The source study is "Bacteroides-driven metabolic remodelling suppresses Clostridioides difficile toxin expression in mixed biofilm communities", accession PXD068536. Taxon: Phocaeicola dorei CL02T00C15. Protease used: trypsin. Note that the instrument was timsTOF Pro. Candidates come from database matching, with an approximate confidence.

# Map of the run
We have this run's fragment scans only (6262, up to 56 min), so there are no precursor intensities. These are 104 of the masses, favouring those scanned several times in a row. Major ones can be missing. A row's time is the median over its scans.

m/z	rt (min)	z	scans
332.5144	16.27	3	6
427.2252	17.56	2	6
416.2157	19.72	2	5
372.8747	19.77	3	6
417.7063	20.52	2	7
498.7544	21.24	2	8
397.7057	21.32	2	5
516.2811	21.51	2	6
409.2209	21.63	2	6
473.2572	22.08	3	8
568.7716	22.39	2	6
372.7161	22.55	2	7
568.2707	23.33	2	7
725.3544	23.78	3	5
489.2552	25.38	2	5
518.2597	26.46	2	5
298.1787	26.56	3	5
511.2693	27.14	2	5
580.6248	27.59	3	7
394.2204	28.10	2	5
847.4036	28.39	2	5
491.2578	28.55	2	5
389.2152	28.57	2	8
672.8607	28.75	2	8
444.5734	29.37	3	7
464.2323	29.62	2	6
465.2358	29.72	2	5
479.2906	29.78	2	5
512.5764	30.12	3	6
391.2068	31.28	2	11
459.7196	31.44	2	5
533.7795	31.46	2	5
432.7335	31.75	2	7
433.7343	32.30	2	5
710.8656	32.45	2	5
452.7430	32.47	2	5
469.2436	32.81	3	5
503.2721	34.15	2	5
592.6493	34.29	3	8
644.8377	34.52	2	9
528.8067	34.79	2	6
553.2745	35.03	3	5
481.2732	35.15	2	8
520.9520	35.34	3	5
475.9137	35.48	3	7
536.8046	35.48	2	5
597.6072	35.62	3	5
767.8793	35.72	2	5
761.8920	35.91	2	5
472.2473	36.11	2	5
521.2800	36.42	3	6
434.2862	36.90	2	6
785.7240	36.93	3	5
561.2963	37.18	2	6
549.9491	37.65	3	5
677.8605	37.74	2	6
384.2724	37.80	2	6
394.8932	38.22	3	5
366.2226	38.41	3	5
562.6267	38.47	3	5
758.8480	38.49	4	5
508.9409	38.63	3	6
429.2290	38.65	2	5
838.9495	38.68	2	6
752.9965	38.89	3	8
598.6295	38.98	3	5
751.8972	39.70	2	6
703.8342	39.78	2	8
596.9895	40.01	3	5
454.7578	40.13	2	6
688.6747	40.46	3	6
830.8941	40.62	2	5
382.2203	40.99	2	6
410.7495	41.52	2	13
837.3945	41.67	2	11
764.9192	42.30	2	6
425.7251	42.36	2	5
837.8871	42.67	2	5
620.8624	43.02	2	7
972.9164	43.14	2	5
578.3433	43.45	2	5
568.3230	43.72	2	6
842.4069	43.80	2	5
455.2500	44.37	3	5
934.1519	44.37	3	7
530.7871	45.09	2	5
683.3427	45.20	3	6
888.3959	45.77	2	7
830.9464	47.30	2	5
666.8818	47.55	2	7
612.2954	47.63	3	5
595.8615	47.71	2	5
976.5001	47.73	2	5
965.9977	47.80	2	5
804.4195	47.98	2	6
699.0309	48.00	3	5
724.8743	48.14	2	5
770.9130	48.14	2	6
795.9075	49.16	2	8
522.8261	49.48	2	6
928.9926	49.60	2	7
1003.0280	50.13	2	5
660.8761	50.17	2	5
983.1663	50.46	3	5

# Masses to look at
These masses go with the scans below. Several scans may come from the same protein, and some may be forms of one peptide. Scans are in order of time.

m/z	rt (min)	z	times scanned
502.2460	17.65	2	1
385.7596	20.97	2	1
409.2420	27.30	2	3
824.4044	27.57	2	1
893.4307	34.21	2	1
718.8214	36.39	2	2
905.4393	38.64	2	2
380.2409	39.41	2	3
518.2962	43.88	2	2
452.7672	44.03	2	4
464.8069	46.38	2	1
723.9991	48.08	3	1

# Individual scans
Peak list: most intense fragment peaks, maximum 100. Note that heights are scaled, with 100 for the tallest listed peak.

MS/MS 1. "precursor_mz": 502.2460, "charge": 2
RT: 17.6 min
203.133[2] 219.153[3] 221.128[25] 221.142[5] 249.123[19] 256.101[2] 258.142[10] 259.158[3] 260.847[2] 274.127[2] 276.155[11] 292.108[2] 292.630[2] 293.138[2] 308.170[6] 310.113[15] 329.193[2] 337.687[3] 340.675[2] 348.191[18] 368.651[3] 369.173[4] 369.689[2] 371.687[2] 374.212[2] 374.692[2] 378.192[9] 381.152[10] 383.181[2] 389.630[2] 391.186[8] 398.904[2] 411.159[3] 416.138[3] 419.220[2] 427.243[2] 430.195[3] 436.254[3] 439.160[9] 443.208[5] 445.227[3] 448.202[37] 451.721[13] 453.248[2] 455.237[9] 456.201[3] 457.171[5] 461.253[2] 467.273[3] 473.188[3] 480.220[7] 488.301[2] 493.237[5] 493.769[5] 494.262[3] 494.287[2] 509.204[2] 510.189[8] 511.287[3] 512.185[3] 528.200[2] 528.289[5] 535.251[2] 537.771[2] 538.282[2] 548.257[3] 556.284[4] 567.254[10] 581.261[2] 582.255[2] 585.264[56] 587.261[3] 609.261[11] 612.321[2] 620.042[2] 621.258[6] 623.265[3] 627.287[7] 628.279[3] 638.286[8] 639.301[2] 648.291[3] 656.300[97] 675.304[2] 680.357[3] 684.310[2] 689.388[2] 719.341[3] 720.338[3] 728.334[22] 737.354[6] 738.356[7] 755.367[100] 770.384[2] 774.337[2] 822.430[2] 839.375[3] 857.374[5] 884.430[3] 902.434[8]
Best candidate: TFVAHGDEK, 99%
Explained peaks: 221.128: a2 | 249.123: b2 | 258.142: y2-H2O | 276.155: y2 | 293.138: y5²⁺ | 308.170: VAH internal | 310.113: HGD internal | 348.191: b3 | 378.192: y7²⁺ | 381.152: AHGD internal | 391.186: y3 | 430.195: y4-H2O | 443.208: y8-NH3²⁺ | 448.202: y4 | 451.721: y8²⁺ | 455.237: FVAH internal | 493.237: p-H2O²⁺ | 528.289: a5 | 538.282: b5-H2O | 556.284: b5 | 567.254: y5-H2O | 585.264: y5 | 638.286: y6-H2O | 656.300: y6 | 728.334: b7 | 737.354: y7-H2O | 755.367: y7 | 839.375: b8-H2O | 857.374: b8 | 884.430: y8-H2O | 902.434: y8

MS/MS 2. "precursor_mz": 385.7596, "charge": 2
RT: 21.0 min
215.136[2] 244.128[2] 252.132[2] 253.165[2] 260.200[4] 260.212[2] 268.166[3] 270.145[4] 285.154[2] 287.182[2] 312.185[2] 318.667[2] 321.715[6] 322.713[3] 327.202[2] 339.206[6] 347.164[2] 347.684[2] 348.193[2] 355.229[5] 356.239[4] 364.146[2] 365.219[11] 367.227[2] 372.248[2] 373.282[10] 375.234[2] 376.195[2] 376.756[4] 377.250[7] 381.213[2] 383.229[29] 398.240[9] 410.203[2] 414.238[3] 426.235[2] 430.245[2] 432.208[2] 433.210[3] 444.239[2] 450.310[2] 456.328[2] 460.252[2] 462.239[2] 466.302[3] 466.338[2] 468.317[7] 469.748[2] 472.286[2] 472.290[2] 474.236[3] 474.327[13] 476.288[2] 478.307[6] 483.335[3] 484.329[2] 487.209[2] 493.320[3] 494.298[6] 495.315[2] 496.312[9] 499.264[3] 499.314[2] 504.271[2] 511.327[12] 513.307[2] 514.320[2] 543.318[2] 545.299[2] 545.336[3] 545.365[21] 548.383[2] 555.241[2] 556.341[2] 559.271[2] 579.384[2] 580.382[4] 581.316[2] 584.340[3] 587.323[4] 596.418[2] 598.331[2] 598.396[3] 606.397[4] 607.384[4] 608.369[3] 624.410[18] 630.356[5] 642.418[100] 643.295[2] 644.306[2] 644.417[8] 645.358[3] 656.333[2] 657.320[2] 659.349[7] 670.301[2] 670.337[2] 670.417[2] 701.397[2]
Best candidate: KPATLLK, 99%
Explained peaks: 260.200: y2 | 270.145: PAT internal | 321.715: y6²⁺ | 373.282: y3 | 376.756: p-H2O²⁺ | 377.250: p-NH3²⁺ | 381.213: b4-NH3 | 383.229: PATL internal | 398.240: b4 | 474.327: y4 | 493.320: b5-H2O | 494.298: b5-NH3 | 496.312: PATLL internal | 511.327: b5 | 545.365: y5 | 596.418: a6 | 606.397: b6-H2O | 607.384: b6-NH3 | 624.410: b6 | 642.418: y6

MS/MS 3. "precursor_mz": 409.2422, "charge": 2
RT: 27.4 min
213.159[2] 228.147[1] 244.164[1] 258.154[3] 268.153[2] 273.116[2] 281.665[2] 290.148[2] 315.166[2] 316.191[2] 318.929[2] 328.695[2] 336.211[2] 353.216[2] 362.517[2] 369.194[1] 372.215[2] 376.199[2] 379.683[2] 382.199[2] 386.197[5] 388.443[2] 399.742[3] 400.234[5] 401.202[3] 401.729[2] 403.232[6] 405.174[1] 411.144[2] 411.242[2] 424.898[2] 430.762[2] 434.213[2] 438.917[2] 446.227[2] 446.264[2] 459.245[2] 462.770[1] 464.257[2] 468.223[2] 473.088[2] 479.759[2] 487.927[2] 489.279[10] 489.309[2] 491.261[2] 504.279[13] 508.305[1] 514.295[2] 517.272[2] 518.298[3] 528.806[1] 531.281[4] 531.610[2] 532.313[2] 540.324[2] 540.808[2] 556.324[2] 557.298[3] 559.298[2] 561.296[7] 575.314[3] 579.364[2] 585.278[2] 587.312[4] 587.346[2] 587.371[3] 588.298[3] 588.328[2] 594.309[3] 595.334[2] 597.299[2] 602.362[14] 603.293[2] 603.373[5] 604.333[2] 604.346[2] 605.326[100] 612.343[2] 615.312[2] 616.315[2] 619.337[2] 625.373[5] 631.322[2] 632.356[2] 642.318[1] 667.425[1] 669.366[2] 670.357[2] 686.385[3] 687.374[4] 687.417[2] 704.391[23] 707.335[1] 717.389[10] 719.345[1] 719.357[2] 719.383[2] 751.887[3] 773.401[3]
Best candidate: LVTTLDR, 99%
Explained peaks: 213.159: b2 | 273.116: y2-NH3 | 290.148: y2 | 386.197: y3-NH3 | 400.234: p-H2O²⁺ | 403.232: y3 | 504.279: y4 | 587.312: y5-H2O | 588.298: y5-NH3 | 605.326: y5 | 686.385: y6-H2O | 687.374: y6-NH3 | 704.391: y6

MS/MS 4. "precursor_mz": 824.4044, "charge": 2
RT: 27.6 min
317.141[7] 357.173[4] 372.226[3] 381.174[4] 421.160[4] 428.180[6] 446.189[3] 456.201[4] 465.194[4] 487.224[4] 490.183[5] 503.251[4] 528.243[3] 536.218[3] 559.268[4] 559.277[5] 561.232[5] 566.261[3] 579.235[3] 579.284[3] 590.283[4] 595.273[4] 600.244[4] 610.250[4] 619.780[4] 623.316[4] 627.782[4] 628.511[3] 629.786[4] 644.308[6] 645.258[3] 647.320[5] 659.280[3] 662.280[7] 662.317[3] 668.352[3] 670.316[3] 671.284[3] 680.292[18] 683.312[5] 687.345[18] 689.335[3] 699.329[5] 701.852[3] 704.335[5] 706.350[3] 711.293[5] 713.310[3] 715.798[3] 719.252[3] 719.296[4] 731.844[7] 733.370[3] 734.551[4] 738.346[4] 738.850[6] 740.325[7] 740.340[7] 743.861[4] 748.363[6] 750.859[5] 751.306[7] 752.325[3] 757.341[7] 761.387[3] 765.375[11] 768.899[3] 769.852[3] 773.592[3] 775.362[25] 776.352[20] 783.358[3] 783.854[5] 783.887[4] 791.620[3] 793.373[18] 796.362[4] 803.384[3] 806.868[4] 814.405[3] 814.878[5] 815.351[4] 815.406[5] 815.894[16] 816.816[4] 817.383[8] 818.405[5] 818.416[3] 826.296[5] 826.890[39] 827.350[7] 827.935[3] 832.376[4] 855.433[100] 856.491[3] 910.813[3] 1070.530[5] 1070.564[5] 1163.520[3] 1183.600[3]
Best candidate: YATENTIPAPNSNQK, 90%
Explained peaks: 446.189: TENT internal | 465.194: b4 | 561.232: b5-H2O | 579.235: b5 | 590.283: y5 | 662.280: b6-H2O | 670.316: y6-NH3 | 680.292: b6 | 687.345: y6 | 765.375: a7 | 775.362: b7-H2O | 776.352: b7-NH3 | 793.373: b7 | 815.406: p-H2O²⁺ | 815.894: p-NH3²⁺ | 855.433: y8 | 1183.600: y11

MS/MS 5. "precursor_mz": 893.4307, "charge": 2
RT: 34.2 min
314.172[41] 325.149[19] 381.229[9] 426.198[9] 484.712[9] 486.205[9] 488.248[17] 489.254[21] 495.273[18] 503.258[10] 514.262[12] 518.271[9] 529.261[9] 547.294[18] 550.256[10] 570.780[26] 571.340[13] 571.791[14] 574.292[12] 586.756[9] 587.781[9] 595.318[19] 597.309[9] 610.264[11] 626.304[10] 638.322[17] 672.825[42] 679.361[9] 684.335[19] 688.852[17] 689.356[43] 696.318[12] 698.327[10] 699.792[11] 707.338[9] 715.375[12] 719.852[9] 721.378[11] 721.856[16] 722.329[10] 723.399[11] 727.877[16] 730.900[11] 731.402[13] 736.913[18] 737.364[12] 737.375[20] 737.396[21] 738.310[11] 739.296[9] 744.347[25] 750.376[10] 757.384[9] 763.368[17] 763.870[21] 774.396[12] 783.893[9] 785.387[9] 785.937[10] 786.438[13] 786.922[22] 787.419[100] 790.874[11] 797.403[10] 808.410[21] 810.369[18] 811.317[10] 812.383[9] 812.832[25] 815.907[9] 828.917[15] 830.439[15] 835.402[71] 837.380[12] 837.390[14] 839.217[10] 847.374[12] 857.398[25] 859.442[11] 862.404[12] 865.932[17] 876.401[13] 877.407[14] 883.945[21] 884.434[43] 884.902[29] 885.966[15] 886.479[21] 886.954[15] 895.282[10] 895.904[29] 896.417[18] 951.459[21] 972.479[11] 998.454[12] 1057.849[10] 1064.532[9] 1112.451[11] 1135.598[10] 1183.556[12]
Best candidate: YPNYNSVIPQDNPHK, 90%
Explained peaks: 381.229: y3 | 495.273: y4 | 739.296: b6 | 763.368: y13²⁺ | 763.870: y13²⁺+i | 835.402: y7 | 884.434: p-H2O²⁺ | 884.902: p-NH3²⁺ | 951.459: b8

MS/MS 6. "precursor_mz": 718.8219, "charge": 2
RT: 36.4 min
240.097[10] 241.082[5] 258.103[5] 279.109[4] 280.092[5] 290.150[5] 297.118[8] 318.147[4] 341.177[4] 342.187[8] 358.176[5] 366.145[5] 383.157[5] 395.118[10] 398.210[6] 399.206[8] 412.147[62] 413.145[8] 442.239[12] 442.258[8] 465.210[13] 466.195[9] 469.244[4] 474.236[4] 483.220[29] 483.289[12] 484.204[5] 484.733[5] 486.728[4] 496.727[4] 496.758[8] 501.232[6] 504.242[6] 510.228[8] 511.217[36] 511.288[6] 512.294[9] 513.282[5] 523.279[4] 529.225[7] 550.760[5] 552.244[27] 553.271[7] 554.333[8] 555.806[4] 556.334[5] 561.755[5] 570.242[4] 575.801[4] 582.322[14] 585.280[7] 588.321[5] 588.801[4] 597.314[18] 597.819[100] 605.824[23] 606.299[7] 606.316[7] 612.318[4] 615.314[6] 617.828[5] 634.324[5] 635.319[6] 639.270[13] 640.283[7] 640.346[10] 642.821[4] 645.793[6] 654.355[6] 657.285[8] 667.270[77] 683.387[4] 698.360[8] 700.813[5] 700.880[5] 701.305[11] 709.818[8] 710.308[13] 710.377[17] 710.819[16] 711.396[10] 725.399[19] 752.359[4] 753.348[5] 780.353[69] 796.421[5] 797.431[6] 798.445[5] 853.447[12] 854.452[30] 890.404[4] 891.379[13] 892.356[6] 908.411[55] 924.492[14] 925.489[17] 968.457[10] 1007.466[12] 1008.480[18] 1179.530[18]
Best candidate: EQGDVQIDFDDR, 99%
Explained peaks: 240.097: b2-H2O | 241.082: b2-NH3 | 290.150: y2 | 297.118: b3-H2O | 412.147: b4-H2O | 501.232: a5 | 504.242: y8²⁺ | 511.217: b5-H2O | 529.225: b5 | 552.244: y4 | 561.755: y9²⁺ | 639.270: b6-H2O | 645.793: y11-NH3²⁺ | 657.285: b6 | 667.270: y5 | 709.818: p-H2O²⁺ | 710.308: p-NH3²⁺ | 752.359: b7-H2O | 753.348: b7-NH3 | 780.353: y6 | 890.404: y7-H2O | 891.379: y7-NH3 | 908.411: y7 | 1007.466: y8 | 1179.530: y10

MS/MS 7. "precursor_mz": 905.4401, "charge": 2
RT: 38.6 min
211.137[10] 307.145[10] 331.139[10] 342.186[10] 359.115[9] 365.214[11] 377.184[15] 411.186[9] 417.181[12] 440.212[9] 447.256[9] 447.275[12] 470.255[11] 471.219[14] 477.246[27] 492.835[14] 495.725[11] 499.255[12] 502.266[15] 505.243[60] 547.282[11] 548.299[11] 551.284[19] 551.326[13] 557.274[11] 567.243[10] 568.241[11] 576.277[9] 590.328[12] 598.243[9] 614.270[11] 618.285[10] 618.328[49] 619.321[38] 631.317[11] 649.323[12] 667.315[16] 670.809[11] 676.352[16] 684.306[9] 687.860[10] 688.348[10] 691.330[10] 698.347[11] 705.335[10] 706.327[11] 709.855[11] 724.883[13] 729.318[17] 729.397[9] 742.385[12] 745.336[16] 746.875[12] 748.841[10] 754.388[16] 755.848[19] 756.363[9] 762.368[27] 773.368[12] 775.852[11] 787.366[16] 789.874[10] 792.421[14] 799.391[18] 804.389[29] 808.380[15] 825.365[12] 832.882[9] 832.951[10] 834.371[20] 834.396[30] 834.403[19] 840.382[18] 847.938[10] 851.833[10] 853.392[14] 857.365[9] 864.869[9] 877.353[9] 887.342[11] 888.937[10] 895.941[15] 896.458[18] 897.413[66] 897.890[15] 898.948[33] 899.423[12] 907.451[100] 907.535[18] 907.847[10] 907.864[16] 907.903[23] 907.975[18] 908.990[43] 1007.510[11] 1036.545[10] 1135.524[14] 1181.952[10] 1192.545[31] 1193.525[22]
Best candidate: AAYAQIGETPAADAEFGK, 90%
Explained peaks: 377.184: b4 | 477.246: a5 | 505.243: b5 | 551.284: y5 | 590.328: a6 | 618.328: b6 | 787.366: b8-NH3 | 804.389: b8 | 808.380: y8 | 834.396: y16²⁺ | 1135.524: y11 | 1192.545: y12

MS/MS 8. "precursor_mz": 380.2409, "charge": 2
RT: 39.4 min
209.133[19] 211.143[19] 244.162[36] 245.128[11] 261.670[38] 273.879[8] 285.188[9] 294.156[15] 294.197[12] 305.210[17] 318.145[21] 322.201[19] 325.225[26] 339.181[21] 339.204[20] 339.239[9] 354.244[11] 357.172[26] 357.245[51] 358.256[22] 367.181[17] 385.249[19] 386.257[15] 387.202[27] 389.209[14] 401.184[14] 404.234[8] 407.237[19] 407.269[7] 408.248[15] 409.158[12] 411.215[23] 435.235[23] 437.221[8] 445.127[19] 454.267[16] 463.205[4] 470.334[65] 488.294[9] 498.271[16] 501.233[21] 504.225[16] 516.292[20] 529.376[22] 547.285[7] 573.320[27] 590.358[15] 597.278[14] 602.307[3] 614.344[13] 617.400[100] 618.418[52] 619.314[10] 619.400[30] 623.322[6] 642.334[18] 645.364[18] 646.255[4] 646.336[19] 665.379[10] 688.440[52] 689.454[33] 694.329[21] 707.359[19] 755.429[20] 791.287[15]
Best candidate: AAFILPK, 99%
Explained peaks: 244.162: y2 | 339.239: y3-H2O | 357.245: y3 | 470.334: y4 | 617.400: y5 | 688.440: y6

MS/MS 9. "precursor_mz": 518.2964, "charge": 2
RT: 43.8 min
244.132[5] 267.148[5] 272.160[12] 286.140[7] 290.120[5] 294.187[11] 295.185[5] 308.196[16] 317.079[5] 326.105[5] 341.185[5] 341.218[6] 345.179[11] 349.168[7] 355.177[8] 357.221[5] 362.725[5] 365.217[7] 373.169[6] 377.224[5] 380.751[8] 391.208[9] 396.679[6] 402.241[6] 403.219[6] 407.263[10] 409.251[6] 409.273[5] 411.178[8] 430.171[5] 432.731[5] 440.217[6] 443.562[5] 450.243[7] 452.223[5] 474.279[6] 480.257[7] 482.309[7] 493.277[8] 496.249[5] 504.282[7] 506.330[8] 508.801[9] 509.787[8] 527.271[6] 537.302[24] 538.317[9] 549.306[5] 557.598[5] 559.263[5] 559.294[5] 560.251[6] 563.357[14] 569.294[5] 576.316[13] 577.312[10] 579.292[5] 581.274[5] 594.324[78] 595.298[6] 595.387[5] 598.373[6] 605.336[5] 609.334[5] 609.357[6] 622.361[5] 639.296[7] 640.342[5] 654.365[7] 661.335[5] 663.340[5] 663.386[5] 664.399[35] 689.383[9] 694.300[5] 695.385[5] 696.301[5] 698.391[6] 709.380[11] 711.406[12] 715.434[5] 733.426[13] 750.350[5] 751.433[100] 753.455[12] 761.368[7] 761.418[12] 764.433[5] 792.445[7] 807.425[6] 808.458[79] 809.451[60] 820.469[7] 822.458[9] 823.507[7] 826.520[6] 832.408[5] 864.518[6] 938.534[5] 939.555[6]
Best candidate: NGISTGVIFK, 99%
Explained peaks: 267.148: b3-H2O | 407.263: y3 | 506.330: y4 | 509.787: p-NH3²⁺ | 563.357: y5 | 664.399: y6 | 733.426: y7-H2O | 751.433: y7 | 864.518: y8

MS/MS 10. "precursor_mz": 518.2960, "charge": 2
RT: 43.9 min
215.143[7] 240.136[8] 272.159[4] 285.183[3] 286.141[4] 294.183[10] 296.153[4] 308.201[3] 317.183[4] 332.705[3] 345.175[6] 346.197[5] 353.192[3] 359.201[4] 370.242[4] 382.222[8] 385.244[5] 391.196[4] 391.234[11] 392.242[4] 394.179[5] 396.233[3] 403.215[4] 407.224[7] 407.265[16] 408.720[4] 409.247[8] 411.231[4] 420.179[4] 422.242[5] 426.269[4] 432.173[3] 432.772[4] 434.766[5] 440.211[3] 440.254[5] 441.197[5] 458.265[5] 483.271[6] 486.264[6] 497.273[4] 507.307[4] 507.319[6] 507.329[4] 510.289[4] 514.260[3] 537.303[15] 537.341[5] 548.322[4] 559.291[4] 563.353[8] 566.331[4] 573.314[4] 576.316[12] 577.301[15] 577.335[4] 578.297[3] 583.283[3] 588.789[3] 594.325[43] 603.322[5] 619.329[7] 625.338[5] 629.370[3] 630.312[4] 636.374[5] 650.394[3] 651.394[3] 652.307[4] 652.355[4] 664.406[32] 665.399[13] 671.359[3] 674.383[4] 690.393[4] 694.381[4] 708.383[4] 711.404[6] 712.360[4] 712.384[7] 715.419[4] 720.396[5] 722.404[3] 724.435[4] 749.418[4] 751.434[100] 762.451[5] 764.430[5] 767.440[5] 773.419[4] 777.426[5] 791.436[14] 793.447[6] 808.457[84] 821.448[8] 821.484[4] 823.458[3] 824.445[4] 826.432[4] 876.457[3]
Same precursor as scan 9 and at about the same time. Shared peaks include that scan's y3, y5, y6 and y7.
Best candidate: NGISTGVIFK, 98%
Explained peaks: 294.183: y2 | 332.705: y6²⁺ | 345.175: STGV internal | 407.265: y3 | 432.772: y8²⁺ | 563.353: y5 | 664.406: y6 | 751.434: y7

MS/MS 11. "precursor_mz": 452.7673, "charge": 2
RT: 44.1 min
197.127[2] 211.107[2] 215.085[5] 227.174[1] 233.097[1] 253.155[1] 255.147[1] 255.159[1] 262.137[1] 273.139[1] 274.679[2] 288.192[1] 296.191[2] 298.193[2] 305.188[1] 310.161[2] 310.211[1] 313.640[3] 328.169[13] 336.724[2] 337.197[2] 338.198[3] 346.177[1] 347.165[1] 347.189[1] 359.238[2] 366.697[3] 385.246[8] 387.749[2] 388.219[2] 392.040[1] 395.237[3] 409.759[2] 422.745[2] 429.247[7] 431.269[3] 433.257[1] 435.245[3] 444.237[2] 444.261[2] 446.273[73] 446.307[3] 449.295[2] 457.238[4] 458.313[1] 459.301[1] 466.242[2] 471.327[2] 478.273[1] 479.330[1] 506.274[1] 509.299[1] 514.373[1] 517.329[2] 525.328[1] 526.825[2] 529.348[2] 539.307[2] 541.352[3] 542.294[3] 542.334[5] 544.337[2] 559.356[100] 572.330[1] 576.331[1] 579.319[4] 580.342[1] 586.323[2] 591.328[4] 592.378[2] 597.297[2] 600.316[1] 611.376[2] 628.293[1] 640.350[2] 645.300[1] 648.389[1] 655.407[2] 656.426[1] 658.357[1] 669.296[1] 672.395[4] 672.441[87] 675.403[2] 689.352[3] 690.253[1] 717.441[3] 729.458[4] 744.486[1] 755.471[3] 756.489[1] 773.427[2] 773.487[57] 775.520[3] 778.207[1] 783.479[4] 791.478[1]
Best candidate: MTLISALR, 99%
Explained peaks: 215.085: b2-H2O | 227.174: LI internal | 233.097: b2 | 328.169: b3-H2O | 336.724: y6²⁺ | 346.177: b3 | 359.238: y3 | 385.246: LISA internal | 429.247: y4-NH3 | 444.261: p-NH3²⁺ | 446.273: y4 | 541.352: y5-H2O | 542.334: y5-NH3 | 559.356: y5 | 655.407: y6-NH3 | 672.441: y6 | 755.471: y7-H2O | 773.487: y7

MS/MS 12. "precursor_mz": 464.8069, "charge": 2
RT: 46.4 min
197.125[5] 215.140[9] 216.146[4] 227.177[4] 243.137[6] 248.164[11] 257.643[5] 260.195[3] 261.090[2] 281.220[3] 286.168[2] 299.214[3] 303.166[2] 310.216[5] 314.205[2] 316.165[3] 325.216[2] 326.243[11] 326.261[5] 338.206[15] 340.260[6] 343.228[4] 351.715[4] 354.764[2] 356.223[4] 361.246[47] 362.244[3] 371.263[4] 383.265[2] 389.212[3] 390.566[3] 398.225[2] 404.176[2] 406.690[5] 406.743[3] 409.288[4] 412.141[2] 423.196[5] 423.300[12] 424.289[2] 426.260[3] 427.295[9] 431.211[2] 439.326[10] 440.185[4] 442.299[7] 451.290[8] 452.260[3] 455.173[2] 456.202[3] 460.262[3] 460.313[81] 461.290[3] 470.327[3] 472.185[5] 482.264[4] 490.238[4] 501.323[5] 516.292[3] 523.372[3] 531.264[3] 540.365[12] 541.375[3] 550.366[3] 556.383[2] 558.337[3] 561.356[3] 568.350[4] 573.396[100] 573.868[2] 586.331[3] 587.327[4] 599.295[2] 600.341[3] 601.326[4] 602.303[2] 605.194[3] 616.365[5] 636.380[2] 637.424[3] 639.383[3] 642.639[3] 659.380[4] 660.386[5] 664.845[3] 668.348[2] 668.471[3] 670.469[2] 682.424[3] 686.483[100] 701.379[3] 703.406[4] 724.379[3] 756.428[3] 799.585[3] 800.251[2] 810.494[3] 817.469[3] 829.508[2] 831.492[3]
Best candidate: EILLVLTK, 99%
Explained peaks: 215.140: a2 | 227.177: IL internal | 243.137: b2 | 248.164: y2 | 326.243: LLV internal | 338.206: b3-H2O | 340.260: ILL internal | 343.228: y3-H2O | 356.223: b3 | 361.246: y3 | 427.295: LVLT internal | 442.299: y4-H2O | 451.290: b4-H2O | 460.313: y4 | 550.366: b5-H2O | 573.396: y5 | 668.471: y6-H2O | 686.483: y6

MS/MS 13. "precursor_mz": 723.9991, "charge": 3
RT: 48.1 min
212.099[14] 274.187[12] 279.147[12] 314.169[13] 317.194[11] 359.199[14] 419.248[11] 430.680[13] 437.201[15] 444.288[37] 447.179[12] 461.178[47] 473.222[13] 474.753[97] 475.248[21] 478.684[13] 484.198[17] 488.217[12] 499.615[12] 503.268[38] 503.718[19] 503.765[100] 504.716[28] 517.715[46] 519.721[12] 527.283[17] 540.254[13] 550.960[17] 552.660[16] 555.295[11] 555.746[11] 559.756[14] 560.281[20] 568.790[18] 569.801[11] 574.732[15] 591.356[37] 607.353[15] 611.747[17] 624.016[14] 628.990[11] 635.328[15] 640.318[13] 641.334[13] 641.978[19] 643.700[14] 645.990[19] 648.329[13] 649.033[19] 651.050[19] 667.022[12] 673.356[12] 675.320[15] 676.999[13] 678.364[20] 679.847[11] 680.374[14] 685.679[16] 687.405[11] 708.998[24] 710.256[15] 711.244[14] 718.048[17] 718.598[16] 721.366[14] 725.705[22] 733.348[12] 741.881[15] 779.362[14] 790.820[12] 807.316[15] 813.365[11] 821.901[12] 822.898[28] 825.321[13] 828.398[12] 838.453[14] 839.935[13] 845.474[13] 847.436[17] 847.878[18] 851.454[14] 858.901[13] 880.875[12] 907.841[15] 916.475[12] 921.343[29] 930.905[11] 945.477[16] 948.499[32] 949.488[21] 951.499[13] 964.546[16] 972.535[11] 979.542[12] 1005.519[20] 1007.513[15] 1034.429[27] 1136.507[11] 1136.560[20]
Best candidate: HNDNNDPNLMGPMEFAVVR, 99%
Explained peaks: 274.187: y2 | 444.288: y4 | 461.178: b8²⁺ | 474.753: y8²⁺ | 503.268: y9²⁺ | 517.715: b9²⁺ | 568.790: y10²⁺ | 574.732: b10-NH3²⁺ | 591.356: y5 | 611.747: b11²⁺ | 675.320: PMEFAV internal | 710.256: b6 | 807.316: b7 | 851.454: y7 | 921.343: b8 | 948.499: y8 | 1005.519: y9 | 1034.429: b9 | 1136.560: y10

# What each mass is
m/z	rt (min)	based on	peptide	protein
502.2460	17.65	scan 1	TFVAHGDEK	Beta sliding clamp (A0AA37KHK1)
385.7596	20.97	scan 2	KPATLLK	Beta sliding clamp (A0AA37KHK1)
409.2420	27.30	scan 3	LVTTLDR	Mfa1 family fimbria major subunit (A0A0K2HG61)
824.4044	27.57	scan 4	YATENTIPAPNSNQK	Mfa1 family fimbria major subunit (A0A0K2HG61)
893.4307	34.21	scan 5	YPNYNSVIPQDNPHK	Beta sliding clamp (A0AA37KHK1)
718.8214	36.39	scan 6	EQGDVQIDFDDR	Beta sliding clamp (A0AA37KHK1)
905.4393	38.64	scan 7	AAYAQIGETPAADAEFGK	Mfa1 family fimbria major subunit (A0A0K2HG61)
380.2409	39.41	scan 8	AAFILPK	Beta sliding clamp (A0AA37KHK1)
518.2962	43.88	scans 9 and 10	NGISTGVIFK	Mfa1 family fimbria major subunit (A0A0K2HG61)
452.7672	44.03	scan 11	MTLISALR	Beta sliding clamp (A0AA37KHK1)
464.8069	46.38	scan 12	EILLVLTK	Mfa1 family fimbria major subunit (A0A0K2HG61)
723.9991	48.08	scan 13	HNDNNDPNLMGPMEFAVVR	Mfa1 family fimbria major subunit (A0A0K2HG61)

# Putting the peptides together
- Scans 1, 2, 5, 6, 8 and 11: 6 peptides of Beta sliding clamp (CE91St7_32870, A0AA37KHK1). These scans cover residues 150-172, 178-189, 209-223 and 229-236 of its 340 residues.
- Scans 3, 4, 7, 9, 10, 12 and 13: 6 peptides of Mfa1 family fimbria major subunit (E1J06_19770, A0A0K2HG61). These scans cover residues 81-88, 112-118, 348-372, 419-436 and 460-478 of its 538 residues.